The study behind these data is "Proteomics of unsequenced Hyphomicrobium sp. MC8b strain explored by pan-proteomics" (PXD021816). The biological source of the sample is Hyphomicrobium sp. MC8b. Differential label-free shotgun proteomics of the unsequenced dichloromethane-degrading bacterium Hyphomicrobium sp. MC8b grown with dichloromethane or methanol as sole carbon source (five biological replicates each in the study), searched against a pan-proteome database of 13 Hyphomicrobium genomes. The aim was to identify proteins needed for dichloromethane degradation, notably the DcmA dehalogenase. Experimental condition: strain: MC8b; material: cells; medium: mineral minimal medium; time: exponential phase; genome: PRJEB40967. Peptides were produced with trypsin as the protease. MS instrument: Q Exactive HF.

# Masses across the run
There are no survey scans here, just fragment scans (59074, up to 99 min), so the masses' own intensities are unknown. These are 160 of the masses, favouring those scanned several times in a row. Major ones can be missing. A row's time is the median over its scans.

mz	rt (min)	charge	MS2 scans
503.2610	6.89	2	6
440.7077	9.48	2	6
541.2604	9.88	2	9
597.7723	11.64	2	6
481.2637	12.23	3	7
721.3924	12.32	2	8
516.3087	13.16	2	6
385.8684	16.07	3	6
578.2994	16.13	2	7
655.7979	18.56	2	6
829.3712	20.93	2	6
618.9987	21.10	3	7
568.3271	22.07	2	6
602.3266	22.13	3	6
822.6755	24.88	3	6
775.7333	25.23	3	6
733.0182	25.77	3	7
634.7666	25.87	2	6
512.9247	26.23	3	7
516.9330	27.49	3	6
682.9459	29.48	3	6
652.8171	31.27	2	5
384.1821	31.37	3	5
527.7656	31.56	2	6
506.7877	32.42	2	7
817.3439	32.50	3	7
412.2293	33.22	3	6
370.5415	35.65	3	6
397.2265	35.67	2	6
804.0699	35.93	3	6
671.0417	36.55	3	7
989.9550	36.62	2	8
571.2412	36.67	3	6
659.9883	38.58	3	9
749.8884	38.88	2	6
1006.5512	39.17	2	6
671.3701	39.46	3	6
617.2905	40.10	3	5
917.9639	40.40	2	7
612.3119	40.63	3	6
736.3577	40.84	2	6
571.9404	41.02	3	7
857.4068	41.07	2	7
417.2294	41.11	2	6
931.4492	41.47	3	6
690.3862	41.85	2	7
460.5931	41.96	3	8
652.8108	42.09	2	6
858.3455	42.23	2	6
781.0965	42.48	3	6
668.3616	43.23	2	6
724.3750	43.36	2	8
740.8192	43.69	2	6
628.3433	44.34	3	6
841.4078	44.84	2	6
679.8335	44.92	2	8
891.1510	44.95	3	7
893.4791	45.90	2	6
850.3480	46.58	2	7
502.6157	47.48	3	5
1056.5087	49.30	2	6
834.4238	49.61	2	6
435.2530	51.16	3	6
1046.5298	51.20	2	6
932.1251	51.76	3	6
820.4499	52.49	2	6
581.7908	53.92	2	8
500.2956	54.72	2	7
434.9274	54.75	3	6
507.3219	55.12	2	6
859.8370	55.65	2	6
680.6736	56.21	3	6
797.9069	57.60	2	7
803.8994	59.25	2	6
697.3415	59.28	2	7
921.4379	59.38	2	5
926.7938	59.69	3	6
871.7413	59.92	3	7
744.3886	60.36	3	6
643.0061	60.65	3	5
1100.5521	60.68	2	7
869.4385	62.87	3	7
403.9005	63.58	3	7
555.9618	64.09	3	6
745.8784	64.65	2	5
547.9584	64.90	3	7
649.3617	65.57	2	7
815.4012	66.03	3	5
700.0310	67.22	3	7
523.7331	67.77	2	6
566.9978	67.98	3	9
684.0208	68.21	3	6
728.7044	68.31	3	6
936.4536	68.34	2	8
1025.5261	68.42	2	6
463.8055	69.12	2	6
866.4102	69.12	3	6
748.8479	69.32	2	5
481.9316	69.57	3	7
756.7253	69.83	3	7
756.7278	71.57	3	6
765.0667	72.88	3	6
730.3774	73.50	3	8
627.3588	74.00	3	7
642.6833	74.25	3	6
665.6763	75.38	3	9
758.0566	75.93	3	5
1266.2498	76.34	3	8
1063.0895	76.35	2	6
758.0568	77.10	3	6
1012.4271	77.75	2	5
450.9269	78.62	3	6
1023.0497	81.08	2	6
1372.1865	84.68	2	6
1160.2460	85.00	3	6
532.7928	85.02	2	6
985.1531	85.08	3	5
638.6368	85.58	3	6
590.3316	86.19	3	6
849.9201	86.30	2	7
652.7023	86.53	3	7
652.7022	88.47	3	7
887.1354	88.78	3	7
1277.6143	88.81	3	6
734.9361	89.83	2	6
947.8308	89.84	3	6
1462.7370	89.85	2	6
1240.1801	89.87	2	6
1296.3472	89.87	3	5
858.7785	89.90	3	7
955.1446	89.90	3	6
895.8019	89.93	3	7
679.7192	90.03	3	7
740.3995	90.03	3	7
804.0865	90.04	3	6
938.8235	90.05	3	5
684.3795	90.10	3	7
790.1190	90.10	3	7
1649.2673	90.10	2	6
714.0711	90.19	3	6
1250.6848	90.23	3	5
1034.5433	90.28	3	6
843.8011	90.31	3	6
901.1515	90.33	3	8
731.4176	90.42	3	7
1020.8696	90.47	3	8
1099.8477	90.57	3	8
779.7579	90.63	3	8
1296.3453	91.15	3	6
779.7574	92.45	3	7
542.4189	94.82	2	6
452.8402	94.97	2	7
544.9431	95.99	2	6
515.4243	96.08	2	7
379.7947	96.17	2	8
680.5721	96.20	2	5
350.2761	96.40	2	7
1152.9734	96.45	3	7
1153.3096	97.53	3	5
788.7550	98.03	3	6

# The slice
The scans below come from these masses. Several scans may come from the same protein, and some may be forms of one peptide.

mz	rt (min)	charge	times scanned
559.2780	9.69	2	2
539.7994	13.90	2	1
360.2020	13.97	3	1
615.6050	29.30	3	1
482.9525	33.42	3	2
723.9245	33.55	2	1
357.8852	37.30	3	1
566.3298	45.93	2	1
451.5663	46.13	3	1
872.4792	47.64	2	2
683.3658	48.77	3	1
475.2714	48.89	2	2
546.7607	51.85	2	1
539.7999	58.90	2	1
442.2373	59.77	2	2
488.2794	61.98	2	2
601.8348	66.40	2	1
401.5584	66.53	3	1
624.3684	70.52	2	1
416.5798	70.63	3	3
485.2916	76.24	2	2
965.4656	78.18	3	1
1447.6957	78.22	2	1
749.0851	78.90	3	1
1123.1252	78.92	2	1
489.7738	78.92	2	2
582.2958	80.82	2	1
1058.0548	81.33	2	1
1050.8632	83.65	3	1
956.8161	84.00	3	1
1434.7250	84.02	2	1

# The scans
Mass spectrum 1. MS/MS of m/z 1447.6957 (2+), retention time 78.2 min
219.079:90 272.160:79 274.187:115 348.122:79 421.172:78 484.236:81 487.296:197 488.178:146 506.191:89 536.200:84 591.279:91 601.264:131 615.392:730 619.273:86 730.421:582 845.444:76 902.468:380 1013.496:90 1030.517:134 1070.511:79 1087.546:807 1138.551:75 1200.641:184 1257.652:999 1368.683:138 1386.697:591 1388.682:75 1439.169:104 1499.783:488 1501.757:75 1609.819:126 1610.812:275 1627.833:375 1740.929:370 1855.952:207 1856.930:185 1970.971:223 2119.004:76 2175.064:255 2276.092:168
Candidate sequences:
- SMETGLTGFDDIQLEGIGQGDDKNVVR 99%
From: a variant or close relative of Carbamoyl phosphate synthase large chain (carB, A0A1I7NWK3, Hyphomicrobium facile)
Fragment ions:
274.187,y2
487.296,y4
615.392,y5
730.421,y6
845.444,y7
902.468,y8
1030.517,y9
1087.546,y10
1200.641,y11
1257.652,y12
1386.697,y13
1499.783,y14
1627.833,y15
1740.929,y16
1855.952,y17
1970.971,y18
2175.064,y20
2276.092,y21
1138.551,y21^2
219.079,b2
348.122,b3
506.191,b5
619.273,b6
1013.496,y9-17
1070.511,y10-17
1368.683,y13-18
1609.819,y15-18
1610.812,y15-17
488.178,b5-18
601.264,b6-18
591.279,a6
1439.169,p-17^2
272.160,int. TGL
421.172,int. TGFD

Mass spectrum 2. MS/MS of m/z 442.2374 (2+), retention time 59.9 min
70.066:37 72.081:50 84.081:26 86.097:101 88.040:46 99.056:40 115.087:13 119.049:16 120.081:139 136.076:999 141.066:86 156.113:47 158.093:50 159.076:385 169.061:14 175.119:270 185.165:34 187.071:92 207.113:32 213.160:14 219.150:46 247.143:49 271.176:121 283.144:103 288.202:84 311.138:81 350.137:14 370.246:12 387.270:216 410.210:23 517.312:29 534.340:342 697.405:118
Candidate sequences:
- DAYFVIR 99%
From: Glucoamylase (Glucan-1,4-alpha-glucosidase), GH15 family (SAMN04488557_1677, A0A1I7NDM0, Hyphomicrobium facile)
Fragment ions:
175.119,y1
288.202,y2
387.270,y3
534.340,y4
697.405,y5
187.071,b2
350.137,b3
158.093,y1-17
271.176,y2-17
370.246,y3-17
517.312,y4-17
169.061,b2-18
88.040,a1
159.076,a2
185.165,int. VI-28
213.160,int. VI
219.150,int. FV-28
247.143,int. FV
283.144,int. YF-28
311.138,int. YF
410.210,int. YFV
72.081,imm. V
86.097,imm. L/I
120.081,imm. F
136.076,imm. Y

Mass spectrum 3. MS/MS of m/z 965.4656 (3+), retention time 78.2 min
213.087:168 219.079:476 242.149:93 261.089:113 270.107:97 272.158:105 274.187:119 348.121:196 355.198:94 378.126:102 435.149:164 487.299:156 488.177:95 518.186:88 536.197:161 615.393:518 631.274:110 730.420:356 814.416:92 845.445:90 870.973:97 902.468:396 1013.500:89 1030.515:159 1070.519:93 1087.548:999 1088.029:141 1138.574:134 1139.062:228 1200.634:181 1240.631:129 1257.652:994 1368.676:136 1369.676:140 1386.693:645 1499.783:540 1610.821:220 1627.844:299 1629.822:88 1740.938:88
The same neutral mass as scan 1, in a different charge state and at about the same time. Recurring here: scan 1's y10, y11, y12, y13, y14, y15, y16 and y21^2.
Candidate sequences:
- SMETGLTGFDDIQLEGIGQGDDKNVVR 99%
From: a variant or close relative of Carbamoyl phosphate synthase large chain (carB, A0A1I7NWK3, Hyphomicrobium facile)
Fragment ions:
274.187,y2
487.299,y4
615.393,y5
730.420,y6
845.445,y7
902.468,y8
1030.515,y9
1087.548,y10
1200.634,y11
1257.652,y12
1386.693,y13
1499.783,y14
1627.844,y15
814.416,y15^2
1740.938,y16
870.973,y16^2
1088.029,y20^2
1138.574,y21^2
219.079,b2
348.121,b3
1013.500,y9-17
1070.519,y10-17
1240.631,y12-17
1368.676,y13-18
1369.676,y13-17
1610.821,y15-17
488.177,b5-18
242.149,int. IQ
261.089,int. ME
272.158,int. TGL
378.126,int. FDD
435.149,int. GFDD

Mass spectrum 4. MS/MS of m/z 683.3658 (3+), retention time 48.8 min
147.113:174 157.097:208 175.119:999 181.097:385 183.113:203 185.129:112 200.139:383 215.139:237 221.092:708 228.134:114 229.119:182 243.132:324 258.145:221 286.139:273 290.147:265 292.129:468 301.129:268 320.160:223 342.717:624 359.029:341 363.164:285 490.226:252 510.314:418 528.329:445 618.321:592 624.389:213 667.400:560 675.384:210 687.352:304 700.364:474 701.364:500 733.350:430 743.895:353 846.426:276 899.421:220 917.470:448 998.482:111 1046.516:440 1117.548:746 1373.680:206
Candidate sequences: none found

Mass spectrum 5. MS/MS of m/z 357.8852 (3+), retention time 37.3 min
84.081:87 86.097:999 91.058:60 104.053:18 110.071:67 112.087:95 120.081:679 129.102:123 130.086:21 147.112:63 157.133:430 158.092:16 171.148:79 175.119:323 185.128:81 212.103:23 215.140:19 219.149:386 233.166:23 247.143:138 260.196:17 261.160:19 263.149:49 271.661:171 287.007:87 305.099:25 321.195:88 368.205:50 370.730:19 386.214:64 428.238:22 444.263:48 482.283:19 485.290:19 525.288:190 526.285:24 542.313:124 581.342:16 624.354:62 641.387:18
Candidate sequences:
- ALFVVPNRR 99%
From: Methyltransferase domain-containing protein (SAMN04488557_2757, A0A1I7NQ77, Hyphomicrobium facile)
Fragment ions:
175.119,y1
542.313,y4
271.661,y4^2
641.387,y5
321.195,y5^2
370.730,y6^2
444.263,y7^2
185.128,b2
158.092,y1-17
428.238,y3-17
525.288,y4-17
263.149,y4-17^2
624.354,y5-17
157.133,a2
212.103,int. PN
219.149,int. FV-28
233.166,int. LF-28
247.143,int. FV
261.160,int. LF
368.205,int. PNR
86.097,imm. L/I
112.087,imm. R-17
120.081,imm. F

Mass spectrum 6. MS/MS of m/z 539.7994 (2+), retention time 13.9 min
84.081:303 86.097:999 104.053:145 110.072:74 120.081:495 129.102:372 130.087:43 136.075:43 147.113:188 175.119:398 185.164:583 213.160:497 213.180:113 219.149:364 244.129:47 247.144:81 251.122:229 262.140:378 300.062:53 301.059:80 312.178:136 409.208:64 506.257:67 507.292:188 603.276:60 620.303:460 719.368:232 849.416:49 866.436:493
Candidate sequences:
- IVFVNGHHR 99%
From: Iron-regulated ABC transporter permease protein SufD (SAMN04488557_0946, A0A1I7N0M5, Hyphomicrobium facile)
Fragment ions:
175.119,y1
312.178,y2
506.257,y4
620.303,y5
719.368,y6
866.436,y7
213.160,b2
603.276,y5-17
849.416,y7-17
185.164,a2
219.149,int. VF-28
247.144,int. VF
86.097,imm. L/I
110.072,imm. H
120.081,imm. F

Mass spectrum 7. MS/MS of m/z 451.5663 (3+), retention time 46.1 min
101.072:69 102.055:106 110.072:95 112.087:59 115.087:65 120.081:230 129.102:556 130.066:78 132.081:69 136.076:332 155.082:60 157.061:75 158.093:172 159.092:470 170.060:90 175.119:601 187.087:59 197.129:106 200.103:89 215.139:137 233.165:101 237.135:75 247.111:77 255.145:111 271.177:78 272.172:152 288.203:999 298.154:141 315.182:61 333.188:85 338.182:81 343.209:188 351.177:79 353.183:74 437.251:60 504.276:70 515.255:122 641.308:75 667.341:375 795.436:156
Candidate sequences:
- IEEWKYTDLR 99%
From: Iron-regulated ABC transporter permease protein SufD (SAMN04488557_0946, A0A1I7N0M5, Hyphomicrobium facile)
Fragment ions:
175.119,y1
288.203,y2
504.276,y4
667.341,y5
795.436,y6
158.093,y1-17
271.177,y2-17
215.139,a2
315.182,int. WK
102.055,imm. E
112.087,imm. R-17
136.076,imm. Y
159.092,imm. W

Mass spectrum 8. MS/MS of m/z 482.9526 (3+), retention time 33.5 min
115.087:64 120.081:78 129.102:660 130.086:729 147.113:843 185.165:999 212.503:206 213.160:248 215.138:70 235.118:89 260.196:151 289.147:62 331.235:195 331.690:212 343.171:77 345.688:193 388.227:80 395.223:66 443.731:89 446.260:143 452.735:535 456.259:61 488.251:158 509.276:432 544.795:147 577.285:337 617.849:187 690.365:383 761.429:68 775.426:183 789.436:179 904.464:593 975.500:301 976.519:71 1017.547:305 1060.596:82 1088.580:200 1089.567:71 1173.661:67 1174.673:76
Candidate sequences:
- VLEGRPHIVDAIK 99%
From: a variant or close relative of Carbamoyl phosphate synthase large chain (carB, A0A1I7NWK3, Hyphomicrobium facile)
Fragment ions:
147.113,y1
260.196,y2
331.235,y3
446.260,y4
617.849,y11^2
213.160,b2
789.436,b7
395.223,b7^2
129.102,y1-18
130.086,y1-17
185.165,a2
343.171,int. EGR
456.259,int. LEGR

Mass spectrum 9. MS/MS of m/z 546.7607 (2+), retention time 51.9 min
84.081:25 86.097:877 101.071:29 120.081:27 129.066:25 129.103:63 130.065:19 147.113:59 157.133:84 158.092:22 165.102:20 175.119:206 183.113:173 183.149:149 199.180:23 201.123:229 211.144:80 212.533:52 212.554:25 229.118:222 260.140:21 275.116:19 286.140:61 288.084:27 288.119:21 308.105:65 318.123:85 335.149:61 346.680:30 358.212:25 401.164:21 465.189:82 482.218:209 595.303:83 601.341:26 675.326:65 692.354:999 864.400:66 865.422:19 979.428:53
Candidate sequences:
- LDGDPIFC(cam)R 99%
From: Glucoamylase (Glucan-1,4-alpha-glucosidase), GH15 family (SAMN04488557_1677, A0A1I7NDM0, Hyphomicrobium facile)
Fragment ions:
175.119,y1
335.149,y2
482.218,y3
595.303,y4
692.354,y5
346.680,y5^2
864.400,y7
979.428,y8
229.118,b2
286.140,b3
401.164,b4
158.092,y1-17
318.123,y2-17
465.189,y3-17
675.326,y5-17
201.123,a2
183.149,int. PI-28
211.144,int. PI
288.084,int. DGD
308.105,int. FC(cam)
358.212,int. PIF
86.097,imm. L/I
120.081,imm. F

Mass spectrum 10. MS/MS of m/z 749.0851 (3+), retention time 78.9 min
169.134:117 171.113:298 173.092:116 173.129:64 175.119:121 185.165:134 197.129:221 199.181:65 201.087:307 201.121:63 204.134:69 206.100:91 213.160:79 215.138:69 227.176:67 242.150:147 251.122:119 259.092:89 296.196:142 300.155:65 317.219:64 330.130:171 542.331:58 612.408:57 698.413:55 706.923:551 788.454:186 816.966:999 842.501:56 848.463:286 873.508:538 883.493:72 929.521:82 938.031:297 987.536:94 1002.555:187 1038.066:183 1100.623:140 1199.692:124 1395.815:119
Candidate sequences:
- AVAET(fo)IGYPVVIRPSYVLGGR 40%
From: a variant or close relative of Carbamoyl phosphate synthase large chain (carB, A0A1I7NWK3, Hyphomicrobium facile), if the peptide is right
Fragment ions:
175.119,y1
848.463,y8
706.923,y13^2
788.454,y14^2
816.966,y15^2
873.508,y16^2
938.031,y17^2
1002.555,y18^2
1038.066,y19^2
171.113,b2
242.150,b3
987.536,y9-17
1100.623,y10-17
1199.692,y11-17
1395.815,y13-17
698.413,y13-17^2
929.521,y17-17^2
169.134,int. PV-28
173.092,int. AE-28
185.165,int. VI-28
197.129,int. PV
201.087,int. AE
213.160,int. VI
259.092,int. ET(fo)
296.196,int. PVV
300.155,int. VAE
330.130,int. AET(fo)

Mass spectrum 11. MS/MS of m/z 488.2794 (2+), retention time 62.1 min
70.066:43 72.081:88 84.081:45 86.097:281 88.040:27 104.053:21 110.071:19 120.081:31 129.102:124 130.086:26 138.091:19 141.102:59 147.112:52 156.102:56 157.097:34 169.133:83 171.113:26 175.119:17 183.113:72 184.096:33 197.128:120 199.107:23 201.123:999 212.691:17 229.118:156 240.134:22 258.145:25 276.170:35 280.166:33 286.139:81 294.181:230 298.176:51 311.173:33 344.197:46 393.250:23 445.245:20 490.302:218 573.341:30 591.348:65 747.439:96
Candidate sequences:
- DLGVTPVFK 99%
From: a variant or close relative of Carbamoyl phosphate synthase large chain (carB, A0A1I7NWK3, Hyphomicrobium facile)
Fragment ions:
147.112,y1
294.181,y2
393.250,y3
490.302,y4
591.348,y5
747.439,y7
229.118,b2
286.139,b3
129.102,y1-18
130.086,y1-17
276.170,y2-18
573.341,y5-18
88.040,a1
201.123,a2
258.145,a3
157.097,int. GV
169.133,int. PV-28
171.113,int. LG
197.128,int. PV
199.107,int. TP
280.166,int. VTP-18
298.176,int. VTP
344.197,int. PVF
445.245,int. TPVF
70.066,imm. P
72.081,imm. V
84.081,imm. K-17
86.097,imm. L/I
120.081,imm. F

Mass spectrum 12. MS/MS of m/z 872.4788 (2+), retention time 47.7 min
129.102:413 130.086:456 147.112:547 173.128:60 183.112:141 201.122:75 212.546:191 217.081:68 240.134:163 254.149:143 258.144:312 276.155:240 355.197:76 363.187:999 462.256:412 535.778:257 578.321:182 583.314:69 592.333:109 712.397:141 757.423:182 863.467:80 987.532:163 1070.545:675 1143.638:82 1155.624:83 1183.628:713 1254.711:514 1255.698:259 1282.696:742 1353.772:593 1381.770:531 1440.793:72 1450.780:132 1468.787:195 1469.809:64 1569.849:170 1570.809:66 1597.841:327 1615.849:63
Candidate sequences: none found

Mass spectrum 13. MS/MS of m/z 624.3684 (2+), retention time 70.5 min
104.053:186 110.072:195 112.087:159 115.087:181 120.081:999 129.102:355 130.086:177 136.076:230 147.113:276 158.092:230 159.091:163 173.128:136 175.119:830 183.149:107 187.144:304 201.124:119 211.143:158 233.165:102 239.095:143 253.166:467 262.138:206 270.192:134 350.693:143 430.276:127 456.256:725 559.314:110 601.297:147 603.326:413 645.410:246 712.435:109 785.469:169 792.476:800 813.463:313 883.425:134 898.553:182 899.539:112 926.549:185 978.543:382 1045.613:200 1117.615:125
Candidate sequences:
- IRADFPILFR 99%
From: cysteine desulfurase (SAMN04488557_0947, A0A1I7N0K4, Hyphomicrobium facile)
Fragment ions:
175.119,y1
645.410,y5
792.476,y6
978.543,y8
270.192,b2
456.256,b4
603.326,b5
350.693,b6^2
813.463,b7
926.549,b8
158.092,y1-17
1117.615,y9-17
559.314,y9-17^2
253.166,b2-17
785.469,a7
898.553,a8
183.149,int. PI-28
211.143,int. PI
112.087,imm. R-17
120.081,imm. F

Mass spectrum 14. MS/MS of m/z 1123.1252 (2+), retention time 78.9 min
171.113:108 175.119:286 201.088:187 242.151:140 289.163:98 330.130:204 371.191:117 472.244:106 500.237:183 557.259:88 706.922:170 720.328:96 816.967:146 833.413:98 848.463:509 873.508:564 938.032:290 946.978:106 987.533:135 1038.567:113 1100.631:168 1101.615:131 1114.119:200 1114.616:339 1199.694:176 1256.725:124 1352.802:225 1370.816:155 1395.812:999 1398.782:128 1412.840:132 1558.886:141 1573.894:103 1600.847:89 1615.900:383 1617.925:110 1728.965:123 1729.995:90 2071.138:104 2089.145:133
Candidate sequences:
- AVAET(fo)IGYPVVIRPSYVLGGR 40%
From: a variant or close relative of Carbamoyl phosphate synthase large chain (carB, A0A1I7NWK3, Hyphomicrobium facile), if the peptide is right
Fragment ions:
175.119,y1
289.163,y3
848.463,y8
1412.840,y13
706.922,y13^2
816.967,y15^2
873.508,y16^2
938.032,y17^2
171.113,b2
242.151,b3
371.191,b4
500.237,b5
833.413,b8
2071.138,b20
987.533,y9-17
1100.631,y10-17
1199.694,y11-17
1395.812,y13-17
1558.886,y14-17
1615.900,y15-17
472.244,a5
1114.119,p-18^2
1114.616,p-17^2
201.088,int. AE
330.130,int. AET(fo)

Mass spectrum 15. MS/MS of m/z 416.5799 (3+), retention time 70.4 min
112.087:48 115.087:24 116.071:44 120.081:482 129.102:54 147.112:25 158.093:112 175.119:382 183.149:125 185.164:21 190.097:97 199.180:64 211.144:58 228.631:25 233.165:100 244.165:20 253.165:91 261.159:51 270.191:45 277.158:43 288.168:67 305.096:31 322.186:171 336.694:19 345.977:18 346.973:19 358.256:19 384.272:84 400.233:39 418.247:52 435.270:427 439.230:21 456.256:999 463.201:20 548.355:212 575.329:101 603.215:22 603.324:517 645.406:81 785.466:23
The same neutral mass as scan 13, at another charge and at about the same time. The peaks in common include that scan's b2, b4, b5, y1 and y5.
Candidate sequences:
- IRADFPILFR 99%
From: cysteine desulfurase (SAMN04488557_0947, A0A1I7N0K4, Hyphomicrobium facile)
Fragment ions:
175.119,y1
322.186,y2
435.270,y3
548.355,y4
645.406,y5
270.191,b2
456.256,b4
228.631,b4^2
603.324,b5
158.093,y1-17
418.247,y3-17
253.165,b2-17
439.230,b4-17
575.329,a5
183.149,int. PI-28
211.144,int. PI
233.165,int. LF-28
261.159,int. LF
112.087,imm. R-17
120.081,imm. F

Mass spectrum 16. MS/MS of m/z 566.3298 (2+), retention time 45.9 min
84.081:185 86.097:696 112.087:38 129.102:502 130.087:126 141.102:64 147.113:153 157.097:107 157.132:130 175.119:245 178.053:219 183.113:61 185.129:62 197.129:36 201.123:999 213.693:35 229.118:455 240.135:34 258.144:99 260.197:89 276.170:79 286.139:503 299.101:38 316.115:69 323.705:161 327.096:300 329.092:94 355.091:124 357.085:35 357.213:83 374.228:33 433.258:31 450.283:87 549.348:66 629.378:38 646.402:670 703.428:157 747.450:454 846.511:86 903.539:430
Relative to scan 11, the neutral mass is about 156.10 Da heavier. Recurring here: scan 11's b2 and b3. Shifted by that mass: scan 11's y2 to 450.283 (y3 here), y3 to 549.348 (y4 here), y4 to 646.402 (y5 here), y5 to 747.450 (y6 here), y7 to 903.539 (y8 here).
Candidate sequences:
- DLGVTPVFKR 99%
From: a variant or close relative of Carbamoyl phosphate synthase large chain (carB, A0A1I7NWK3, Hyphomicrobium facile)
Fragment ions:
175.119,y1
450.283,y3
549.348,y4
646.402,y5
323.705,y5^2
747.450,y6
374.228,y6^2
846.511,y7
903.539,y8
229.118,b2
286.139,b3
433.258,y3-17
629.378,y5-17
201.123,a2
258.144,a3
129.102,int. GV-28
157.097,int. GV
197.129,int. PV
276.170,int. FK
84.081,imm. K-17
86.097,imm. L/I
112.087,imm. R-17

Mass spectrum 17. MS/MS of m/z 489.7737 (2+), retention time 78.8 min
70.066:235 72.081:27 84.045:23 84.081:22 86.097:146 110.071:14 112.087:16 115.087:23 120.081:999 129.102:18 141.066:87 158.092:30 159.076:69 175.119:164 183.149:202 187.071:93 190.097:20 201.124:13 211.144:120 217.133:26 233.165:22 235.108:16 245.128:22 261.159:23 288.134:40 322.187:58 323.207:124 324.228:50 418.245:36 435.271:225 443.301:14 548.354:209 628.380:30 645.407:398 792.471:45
Compared with scan 15, this peptide measures about 269.19 Da lighter. The peaks in common include that scan's y1, y2, y3, y4 and y5. Moved by the same mass: scan 15's b4 to 187.071 (b2 here).
Candidate sequences:
- ADFPILFR 99%
From: cysteine desulfurase (SAMN04488557_0947, A0A1I7N0K4, Hyphomicrobium facile)
Fragment ions:
175.119,y1
322.187,y2
435.271,y3
548.354,y4
645.407,y5
323.207,y5^2
792.471,y6
187.071,b2
158.092,y1-17
418.245,y3-17
628.380,y5-17
159.076,a2
183.149,int. PI-28
211.144,int. PI
217.133,int. FP-28
233.165,int. LF-28
245.128,int. FP
261.159,int. LF
324.228,int. PIL
70.066,imm. P
86.097,imm. L/I
112.087,imm. R-17
120.081,imm. F

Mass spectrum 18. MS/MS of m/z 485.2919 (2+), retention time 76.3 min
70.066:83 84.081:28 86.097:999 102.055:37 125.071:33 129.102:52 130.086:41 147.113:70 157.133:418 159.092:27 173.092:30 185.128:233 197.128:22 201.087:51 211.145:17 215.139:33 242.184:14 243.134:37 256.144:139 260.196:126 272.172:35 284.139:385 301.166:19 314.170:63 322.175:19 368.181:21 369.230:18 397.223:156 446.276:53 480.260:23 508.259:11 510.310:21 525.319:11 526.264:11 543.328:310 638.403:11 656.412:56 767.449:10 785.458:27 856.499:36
Candidate sequences:
- LAELPWLK 99%
From: cysteine desulfurase (SAMN04488557_0947, A0A1I7N0K4, Hyphomicrobium facile)
Fragment ions:
147.113,y1
260.196,y2
446.276,y3
543.328,y4
656.412,y5
785.458,y6
856.499,y7
185.128,b2
314.170,b3
129.102,y1-18
130.086,y1-17
242.184,y2-18
525.319,y4-18
767.449,y6-18
157.133,a2
173.092,int. AE-28
201.087,int. AE
211.145,int. LP
215.139,int. EL-28
243.134,int. EL
256.144,int. PW-28
284.139,int. PW
397.223,int. LPW
510.310,int. LPWL
526.264,int. ELPW
70.066,imm. P
84.081,imm. K-17
86.097,imm. L/I
102.055,imm. E
159.092,imm. W

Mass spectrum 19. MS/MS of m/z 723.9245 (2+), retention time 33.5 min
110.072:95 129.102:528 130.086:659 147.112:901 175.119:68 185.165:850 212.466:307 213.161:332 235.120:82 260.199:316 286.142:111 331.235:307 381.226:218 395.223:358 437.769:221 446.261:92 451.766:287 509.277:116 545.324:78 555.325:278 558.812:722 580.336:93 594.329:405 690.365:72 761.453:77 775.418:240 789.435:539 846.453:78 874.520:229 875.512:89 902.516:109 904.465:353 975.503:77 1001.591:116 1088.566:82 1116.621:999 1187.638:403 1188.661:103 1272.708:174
The same neutral mass as scan 8, at another charge and at about the same time. Recurring here: scan 8's b2, b7, b7^2, y1, y2, y3 and y4.
Candidate sequences:
- VLEGRPHIVDAIK 99%
From: a variant or close relative of Carbamoyl phosphate synthase large chain (carB, A0A1I7NWK3, Hyphomicrobium facile)
Fragment ions:
147.112,y1
260.199,y2
331.235,y3
446.261,y4
545.324,y5
213.161,b2
555.325,b5
789.435,b7
395.223,b7^2
902.516,b8
451.766,b8^2
1001.591,b9
1116.621,b10
558.812,b10^2
1187.638,b11
594.329,b11^2
129.102,y1-18
130.086,y1-17
874.520,y8-18
875.512,y8-17
437.769,y8-18^2
185.165,a2
235.120,int. PH
286.142,int. VDA
110.072,imm. H

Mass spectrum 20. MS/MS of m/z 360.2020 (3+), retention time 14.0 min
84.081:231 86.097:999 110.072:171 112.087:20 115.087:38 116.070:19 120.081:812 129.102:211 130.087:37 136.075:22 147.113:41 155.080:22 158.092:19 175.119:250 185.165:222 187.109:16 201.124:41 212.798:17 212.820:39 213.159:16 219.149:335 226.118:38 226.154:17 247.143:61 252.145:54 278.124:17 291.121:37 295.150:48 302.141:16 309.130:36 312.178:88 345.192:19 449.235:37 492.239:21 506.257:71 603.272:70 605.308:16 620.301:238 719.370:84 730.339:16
Same neutral mass as scan 6, at another charge and at about the same time. The peaks in common include scan 6's b2, y1, y2, y4, y5 and y6.
Candidate sequences:
- IVFVNGHHR 99%
From: Iron-regulated ABC transporter permease protein SufD (SAMN04488557_0946, A0A1I7N0M5, Hyphomicrobium facile)
Fragment ions:
175.119,y1
312.178,y2
449.235,y3
506.257,y4
620.301,y5
719.370,y6
213.159,b2
158.092,y1-17
295.150,y2-17
603.272,y5-17
302.141,y5-17^2
185.165,a2
219.149,int. VF-28
247.143,int. VF
309.130,int. NGH
86.097,imm. L/I
110.072,imm. H
112.087,imm. R-17
120.081,imm. F

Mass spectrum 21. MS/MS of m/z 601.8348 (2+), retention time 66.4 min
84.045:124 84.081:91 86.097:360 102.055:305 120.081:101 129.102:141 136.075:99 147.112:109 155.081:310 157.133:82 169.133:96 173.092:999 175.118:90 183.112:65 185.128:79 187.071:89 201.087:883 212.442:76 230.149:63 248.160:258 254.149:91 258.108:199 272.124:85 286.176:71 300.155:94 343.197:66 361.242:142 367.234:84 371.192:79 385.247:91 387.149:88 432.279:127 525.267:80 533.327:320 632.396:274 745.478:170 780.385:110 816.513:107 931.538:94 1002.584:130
Candidate sequences:
- AEADALVTALTK 99%
From: a variant or close relative of cysteine desulfurase (SAMN04488557_0947, A0A1I7N0K4, Hyphomicrobium facile)
Fragment ions:
147.112,y1
248.160,y2
361.242,y3
432.279,y4
533.327,y5
632.396,y6
745.478,y7
816.513,y8
931.538,y9
1002.584,y10
201.087,b2
272.124,b3
387.149,b4
129.102,y1-18
230.149,y2-18
173.092,a2
157.133,int. AL-28
185.128,int. AL
187.071,int. AD
258.108,int. ADA
286.176,int. TAL
300.155,int. DAL
371.192,int. ADAL
84.045,imm. E-18
84.081,imm. K-17
86.097,imm. L/I
102.055,imm. E

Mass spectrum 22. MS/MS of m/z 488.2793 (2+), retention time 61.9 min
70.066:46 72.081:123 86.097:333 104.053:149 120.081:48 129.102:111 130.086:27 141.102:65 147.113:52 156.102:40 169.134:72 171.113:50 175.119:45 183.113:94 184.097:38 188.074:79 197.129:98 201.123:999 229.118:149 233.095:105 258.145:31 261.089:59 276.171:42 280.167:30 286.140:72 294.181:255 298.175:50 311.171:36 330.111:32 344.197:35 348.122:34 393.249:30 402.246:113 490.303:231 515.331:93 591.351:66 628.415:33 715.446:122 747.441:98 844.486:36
Same precursor as scan 11 and at about the same time. Recurring here: scan 11's b2, b3, y1, y2, y3, y4, y5 and y7.
Candidate sequences:
- DLGVTPVFK 99%
From: a variant or close relative of Carbamoyl phosphate synthase large chain (carB, A0A1I7NWK3, Hyphomicrobium facile)
Fragment ions:
147.113,y1
294.181,y2
393.249,y3
490.303,y4
591.351,y5
747.441,y7
229.118,b2
286.140,b3
129.102,y1-18
130.086,y1-17
276.171,y2-18
201.123,a2
258.145,a3
169.134,int. PV-28
171.113,int. LG
197.129,int. PV
280.167,int. VTP-18
298.175,int. VTP
344.197,int. PVF
70.066,imm. P
72.081,imm. V
86.097,imm. L/I
120.081,imm. F

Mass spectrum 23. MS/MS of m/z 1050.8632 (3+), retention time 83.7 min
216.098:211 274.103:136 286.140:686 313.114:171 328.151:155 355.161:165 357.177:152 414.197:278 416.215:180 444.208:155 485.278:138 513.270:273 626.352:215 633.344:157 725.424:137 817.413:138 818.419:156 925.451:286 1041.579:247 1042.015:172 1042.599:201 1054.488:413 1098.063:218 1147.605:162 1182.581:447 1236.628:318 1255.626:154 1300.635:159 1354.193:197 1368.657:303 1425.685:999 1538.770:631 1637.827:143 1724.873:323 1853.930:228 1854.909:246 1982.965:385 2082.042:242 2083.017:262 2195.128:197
Candidate sequences:
- GLDASPTSQVLVEESVLGWKEFEM(ox)EVVR 99%
From: Carbamoyl phosphate synthase large chain (carB, A0A1I7NWK3, Hyphomicrobium facile)
Fragment ions:
925.451,y7
1054.488,y8
1182.581,y9
1368.657,y10
1425.685,y11
1538.770,y12
1637.827,y13
1724.873,y14
1853.930,y15
1982.965,y16
2082.042,y17
2195.128,y18
1098.063,y18^2
1147.605,y19^2
1354.193,y23^2
286.140,b3
357.177,b4
444.208,b5
485.278,y4-17
416.215,a5
216.098,int. SQ
274.103,int. DAS
414.197,int. PTSQ
513.270,int. PTSQV
626.352,int. PTSQVL

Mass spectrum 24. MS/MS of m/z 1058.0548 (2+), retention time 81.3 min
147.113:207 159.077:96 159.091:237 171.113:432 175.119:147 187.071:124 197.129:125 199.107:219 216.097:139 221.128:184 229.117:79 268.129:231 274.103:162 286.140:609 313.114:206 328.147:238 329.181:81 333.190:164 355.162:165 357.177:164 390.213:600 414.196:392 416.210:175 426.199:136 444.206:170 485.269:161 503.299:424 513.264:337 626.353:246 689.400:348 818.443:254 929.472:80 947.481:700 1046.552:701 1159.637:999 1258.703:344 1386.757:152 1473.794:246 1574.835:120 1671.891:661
Compared with scan 23, the neutral mass is about 1035.47 Da lighter. The peaks in common include that scan's b3, b4 and b5. Moved by the same mass: scan 23's y9 to 147.113 (y1 here), y10 to 333.190 (y2 here), y11 to 390.213 (y3 here), y12 to 503.299 (y4 here), y14 to 689.400 (y6 here).
Candidate sequences:
- GLDASPTSQVLVEESVLGWK 99%
From: Carbamoyl phosphate synthase large chain (carB, A0A1I7NWK3, Hyphomicrobium facile)
Fragment ions:
147.113,y1
333.190,y2
390.213,y3
503.299,y4
689.400,y6
818.443,y7
947.481,y8
1046.552,y9
1159.637,y10
1258.703,y11
1386.757,y12
1473.794,y13
1574.835,y14
1671.891,y15
171.113,b2
286.140,b3
357.177,b4
444.206,b5
929.472,y8-18
268.129,b3-18
426.199,b5-18
329.181,a4
416.210,a5
159.077,int. AS
187.071,int. DA
199.107,int. PT
216.097,int. SQ
229.117,int. LD
274.103,int. DAS
414.196,int. PTSQ
513.264,int. PTSQV
626.353,int. PTSQVL
159.091,imm. W

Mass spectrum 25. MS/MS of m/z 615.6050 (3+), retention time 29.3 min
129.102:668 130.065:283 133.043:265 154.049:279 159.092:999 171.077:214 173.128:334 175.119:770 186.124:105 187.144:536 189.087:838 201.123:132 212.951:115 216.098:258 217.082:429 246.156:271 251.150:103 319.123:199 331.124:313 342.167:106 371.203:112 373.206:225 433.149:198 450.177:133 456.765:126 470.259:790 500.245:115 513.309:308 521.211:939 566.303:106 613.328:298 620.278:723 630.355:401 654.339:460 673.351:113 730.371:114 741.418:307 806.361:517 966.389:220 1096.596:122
Candidate sequences:
- IHTHSATMC(cam)WVAC(cam)DR 99%
From: a variant or close relative of Glucoamylase (Glucan-1,4-alpha-glucosidase), GH15 family (SAMN04488557_1677, A0A1I7NDM0, Hyphomicrobium facile)
Fragment ions:
175.119,y1
450.177,y3
521.211,y4
620.278,y5
806.361,y6
966.389,y7
251.150,b2
433.149,y3-17
217.082,y3-17^2
133.043,imm. C(cam)
159.092,imm. W

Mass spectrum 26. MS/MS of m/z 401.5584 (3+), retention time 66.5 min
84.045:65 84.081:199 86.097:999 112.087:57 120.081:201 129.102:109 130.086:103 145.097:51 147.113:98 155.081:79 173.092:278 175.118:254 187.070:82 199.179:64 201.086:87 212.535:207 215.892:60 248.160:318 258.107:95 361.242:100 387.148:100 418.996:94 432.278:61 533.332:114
Same neutral mass as scan 21, at another charge and at about the same time. Recurring here: scan 21's b2, b4, y1, y2, y3, y4 and y5.
Candidate sequences:
- AEADALVTALTK 99%
From: a variant or close relative of cysteine desulfurase (SAMN04488557_0947, A0A1I7N0K4, Hyphomicrobium facile)
Fragment ions:
147.113,y1
248.160,y2
361.242,y3
432.278,y4
533.332,y5
201.086,b2
387.148,b4
129.102,y1-18
130.086,y1-17
173.092,a2
187.070,int. AD
258.107,int. ADA
84.045,imm. E-18
84.081,imm. K-17
86.097,imm. L/I

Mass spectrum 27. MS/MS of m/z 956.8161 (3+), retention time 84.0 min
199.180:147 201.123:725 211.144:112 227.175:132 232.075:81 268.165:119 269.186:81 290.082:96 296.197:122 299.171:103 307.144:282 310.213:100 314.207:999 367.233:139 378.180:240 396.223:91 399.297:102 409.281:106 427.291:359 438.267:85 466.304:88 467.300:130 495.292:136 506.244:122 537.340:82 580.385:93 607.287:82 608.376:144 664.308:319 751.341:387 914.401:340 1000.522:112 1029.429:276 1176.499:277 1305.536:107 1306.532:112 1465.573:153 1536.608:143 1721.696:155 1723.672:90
Candidate sequences:
- SILIIGAGPIVIGQAC(cam)EFDYSGTQAC(cam)K 99%
From: Carbamoyl phosphate synthase large chain (carB, A0A1I7NWK3, Hyphomicrobium facile)
Fragment ions:
307.144,y2
378.180,y3
506.244,y4
607.287,y5
664.308,y6
751.341,y7
914.401,y8
1029.429,y9
1176.499,y10
1305.536,y11
1465.573,y12
1536.608,y13
1721.696,y15
201.123,b2
314.207,b3
427.291,b4
296.197,b3-18
409.281,b4-18
399.297,a4
199.180,int. IL-28
211.144,int. PI
227.175,int. IL
232.075,int. AC(cam)
268.165,int. GPI
290.082,int. C(cam)E
299.171,int. IGQ
310.213,int. PIV
367.233,int. GPIV
608.376,int. PIVIGQ
1306.532,y11 M+1

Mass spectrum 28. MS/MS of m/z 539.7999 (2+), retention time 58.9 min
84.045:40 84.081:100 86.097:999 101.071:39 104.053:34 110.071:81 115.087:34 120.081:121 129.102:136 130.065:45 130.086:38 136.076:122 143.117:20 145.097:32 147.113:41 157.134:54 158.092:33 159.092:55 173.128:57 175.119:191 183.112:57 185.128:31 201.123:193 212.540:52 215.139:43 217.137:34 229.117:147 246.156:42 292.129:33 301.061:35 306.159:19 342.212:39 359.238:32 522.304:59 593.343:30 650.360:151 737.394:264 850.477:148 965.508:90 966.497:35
Candidate sequences:
- LDLSGAYLAR 99%
From: Iron-regulated ABC transporter permease protein SufD (SAMN04488557_0946, A0A1I7N0M5, Hyphomicrobium facile)
Fragment ions:
175.119,y1
246.156,y2
359.238,y3
522.304,y4
593.343,y5
650.360,y6
737.394,y7
850.477,y8
965.508,y9
229.117,b2
158.092,y1-17
342.212,y3-17
201.123,a2
157.134,int. LA-28
185.128,int. LA
292.129,int. GAY
86.097,imm. L/I
136.076,imm. Y

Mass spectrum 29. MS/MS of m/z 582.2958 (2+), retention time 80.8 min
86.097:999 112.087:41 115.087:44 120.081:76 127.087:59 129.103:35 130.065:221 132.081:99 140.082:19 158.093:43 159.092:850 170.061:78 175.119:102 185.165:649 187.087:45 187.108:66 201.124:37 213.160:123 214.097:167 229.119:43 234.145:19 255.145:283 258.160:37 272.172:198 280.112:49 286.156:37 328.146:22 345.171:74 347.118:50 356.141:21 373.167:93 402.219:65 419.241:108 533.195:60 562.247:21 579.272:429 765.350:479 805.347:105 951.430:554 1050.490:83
Candidate sequences:
- IVWWC(cam)FPR 99%
From: Glucoamylase (Glucan-1,4-alpha-glucosidase), GH15 family (SAMN04488557_1677, A0A1I7NDM0, Hyphomicrobium facile)
Fragment ions:
175.119,y1
272.172,y2
419.241,y3
579.272,y4
765.350,y5
951.430,y6
1050.490,y7
213.160,b2
158.093,y1-17
255.145,y2-17
562.247,y4-17
185.165,a2
258.160,int. VW-28
286.156,int. VW
345.171,int. WW-28
347.118,int. WC(cam)
373.167,int. WW
533.195,int. WWC(cam)
86.097,imm. L/I
112.087,imm. R-17
120.081,imm. F
159.092,imm. W

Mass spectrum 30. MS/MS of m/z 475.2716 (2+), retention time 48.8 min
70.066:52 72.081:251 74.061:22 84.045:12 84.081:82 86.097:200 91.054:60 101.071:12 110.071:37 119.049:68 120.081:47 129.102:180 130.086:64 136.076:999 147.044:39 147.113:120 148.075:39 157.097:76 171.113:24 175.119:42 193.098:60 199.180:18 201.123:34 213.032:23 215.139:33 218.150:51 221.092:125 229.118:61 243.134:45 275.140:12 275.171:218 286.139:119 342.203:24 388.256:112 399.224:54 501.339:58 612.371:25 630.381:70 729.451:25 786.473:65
Candidate sequences:
- YGVELIGAK 99%
From: Carbamoyl phosphate synthase large chain (carB, A0A1I7NWK3, Hyphomicrobium facile)
Fragment ions:
147.113,y1
218.150,y2
275.171,y3
388.256,y4
501.339,y5
630.381,y6
729.451,y7
786.473,y8
221.092,b2
129.102,y1-18
130.086,y1-17
201.123,y2-17
612.371,y6-18
193.098,a2
157.097,int. GV
171.113,int. IG
215.139,int. EL-28
229.118,int. VE
243.134,int. EL
286.139,int. GVE
342.203,int. VEL
399.224,int. GVEL
72.081,imm. V
84.045,imm. E-18
84.081,imm. K-17
86.097,imm. L/I
136.076,imm. Y

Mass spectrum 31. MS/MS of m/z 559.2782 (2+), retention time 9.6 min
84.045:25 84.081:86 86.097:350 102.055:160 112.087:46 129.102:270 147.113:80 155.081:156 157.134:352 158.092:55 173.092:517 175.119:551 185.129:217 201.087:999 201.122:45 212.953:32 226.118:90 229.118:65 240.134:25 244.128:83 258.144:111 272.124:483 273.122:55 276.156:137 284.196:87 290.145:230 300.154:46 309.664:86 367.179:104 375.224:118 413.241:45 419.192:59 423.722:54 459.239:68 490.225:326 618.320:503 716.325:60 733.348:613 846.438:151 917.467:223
Candidate sequences:
- AEAIDKAEDR 99%
From: Carbamoyl phosphate synthase large chain (carB, A0A1I7NWK3, Hyphomicrobium facile)
Fragment ions:
175.119,y1
290.145,y2
419.192,y3
490.225,y4
618.320,y5
309.664,y5^2
733.348,y6
367.179,y6^2
846.438,y7
423.722,y7^2
917.467,y8
459.239,y8^2
201.087,b2
272.124,b3
158.092,y1-17
273.122,y2-17
716.325,y6-17
173.092,a2
244.128,a3
157.134,int. AI-28
185.129,int. AI
201.122,int. ID-28
229.118,int. ID
300.154,int. AID
84.045,imm. E-18
84.081,imm. K-17
86.097,imm. L/I
102.055,imm. E
112.087,imm. R-17

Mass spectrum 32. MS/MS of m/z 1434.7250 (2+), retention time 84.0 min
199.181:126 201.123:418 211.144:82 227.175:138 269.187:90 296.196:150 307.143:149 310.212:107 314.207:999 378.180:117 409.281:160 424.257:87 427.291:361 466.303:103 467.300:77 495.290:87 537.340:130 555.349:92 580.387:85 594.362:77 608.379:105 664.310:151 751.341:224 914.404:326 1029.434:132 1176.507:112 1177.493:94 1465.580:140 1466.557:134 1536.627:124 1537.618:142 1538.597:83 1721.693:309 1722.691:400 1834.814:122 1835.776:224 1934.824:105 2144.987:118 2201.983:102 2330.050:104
Same neutral mass as scan 27, at another charge and at about the same time. The peaks in common include scan 27's y3, y6, y7, y8, y9, y10, y12 and y15.
Candidate sequences:
- SILIIGAGPIVIGQAC(cam)EFDYSGTQAC(cam)K 99%
From: Carbamoyl phosphate synthase large chain (carB, A0A1I7NWK3, Hyphomicrobium facile)
Fragment ions:
307.143,y2
378.180,y3
664.310,y6
751.341,y7
914.404,y8
1029.434,y9
1176.507,y10
1465.580,y12
1721.693,y15
201.123,b2
314.207,b3
427.291,b4
296.196,b3-18
409.281,b4-18
199.181,int. IL-28
211.144,int. PI
227.175,int. IL
310.212,int. PIV
608.379,int. PIVIGQ
1722.691,y15 M+1

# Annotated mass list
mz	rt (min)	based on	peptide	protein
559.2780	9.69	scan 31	AEAIDKAEDR	carB
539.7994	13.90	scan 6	IVFVNGHHR	Iron-regulated ABC transporter permease protein SufD (A0A1I7N0M5)
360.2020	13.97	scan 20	IVFVNGHHR	Iron-regulated ABC transporter permease protein SufD (A0A1I7N0M5)
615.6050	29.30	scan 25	IHTHSATMC(cam)WVAC(cam)DR	a variant or close relative of Glucoamylase (Glucan-1,4-alpha-glucosidase), GH15 family (A0A1I7NDM0)
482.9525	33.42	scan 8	VLEGRPHIVDAIK	a variant or close relative of carB
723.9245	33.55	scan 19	VLEGRPHIVDAIK	a variant or close relative of carB
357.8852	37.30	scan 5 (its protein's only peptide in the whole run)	ALFVVPNRR	Methyltransferase domain-containing protein (A0A1I7NQ77) (rests on one peptide)
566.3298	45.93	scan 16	DLGVTPVFKR	a variant or close relative of carB
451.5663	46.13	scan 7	IEEWKYTDLR	Iron-regulated ABC transporter permease protein SufD (A0A1I7N0M5)
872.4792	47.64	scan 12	no label	-
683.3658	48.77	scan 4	no label	-
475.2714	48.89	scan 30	YGVELIGAK	carB
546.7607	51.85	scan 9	LDGDPIFC(cam)R	Glucoamylase (Glucan-1,4-alpha-glucosidase), GH15 family (A0A1I7NDM0)
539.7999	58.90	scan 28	LDLSGAYLAR	Iron-regulated ABC transporter permease protein SufD (A0A1I7N0M5)
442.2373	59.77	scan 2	DAYFVIR	Glucoamylase (Glucan-1,4-alpha-glucosidase), GH15 family (A0A1I7NDM0)
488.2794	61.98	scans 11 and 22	DLGVTPVFK	a variant or close relative of carB
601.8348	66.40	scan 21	AEADALVTALTK	a variant or close relative of cysteine desulfurase (A0A1I7N0K4)
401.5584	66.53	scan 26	AEADALVTALTK	a variant or close relative of cysteine desulfurase (A0A1I7N0K4)
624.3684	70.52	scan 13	IRADFPILFR	cysteine desulfurase (A0A1I7N0K4)
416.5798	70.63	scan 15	IRADFPILFR	cysteine desulfurase (A0A1I7N0K4)
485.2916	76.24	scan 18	LAELPWLK	cysteine desulfurase (A0A1I7N0K4)
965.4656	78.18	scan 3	SMETGLTGFDDIQLEGIGQGDDKNVVR	a variant or close relative of carB
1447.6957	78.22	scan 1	SMETGLTGFDDIQLEGIGQGDDKNVVR	a variant or close relative of carB
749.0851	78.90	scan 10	AVAET(fo)IGYPVVIRPSYVLGGR (only a guess)	a variant or close relative of carB, if the peptide is right
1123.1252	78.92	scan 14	AVAET(fo)IGYPVVIRPSYVLGGR (only a guess)	a variant or close relative of carB, if the peptide is right
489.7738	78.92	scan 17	ADFPILFR	cysteine desulfurase (A0A1I7N0K4)
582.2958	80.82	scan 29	IVWWC(cam)FPR	Glucoamylase (Glucan-1,4-alpha-glucosidase), GH15 family (A0A1I7NDM0)
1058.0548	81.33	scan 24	GLDASPTSQVLVEESVLGWK	carB
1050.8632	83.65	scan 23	GLDASPTSQVLVEESVLGWKEFEM(ox)EVVR	carB
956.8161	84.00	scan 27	SILIIGAGPIVIGQAC(cam)EFDYSGTQAC(cam)K	carB
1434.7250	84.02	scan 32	SILIIGAGPIVIGQAC(cam)EFDYSGTQAC(cam)K	carB

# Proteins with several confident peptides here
- Scans 1, 3, 8, 11, 16, 19, 22, 23, 24, 27, 30, 31 and 32: 9 peptides of Carbamoyl phosphate synthase large chain (carB, A0A1I7NWK3, Hyphomicrobium facile) or of its close relatives. Scans 10 and 14 may belong here too.
- Scans 2, 9, 25 and 29: 4 peptides of Glucoamylase (Glucan-1,4-alpha-glucosidase), GH15 family (SAMN04488557_1677, A0A1I7NDM0, Hyphomicrobium facile) or of its close relatives.
- Scans 6, 7, 20 and 28: 3 peptides of Iron-regulated ABC transporter permease protein SufD (SAMN04488557_0946, A0A1I7N0M5, Hyphomicrobium facile). These scans cover residues 52-61, 98-106 and 289-298 of its 445 residues.
- Scans 13, 15, 17, 18, 21 and 26: 4 peptides of cysteine desulfurase (SAMN04488557_0947, A0A1I7N0K4, Hyphomicrobium facile) or of its close relatives.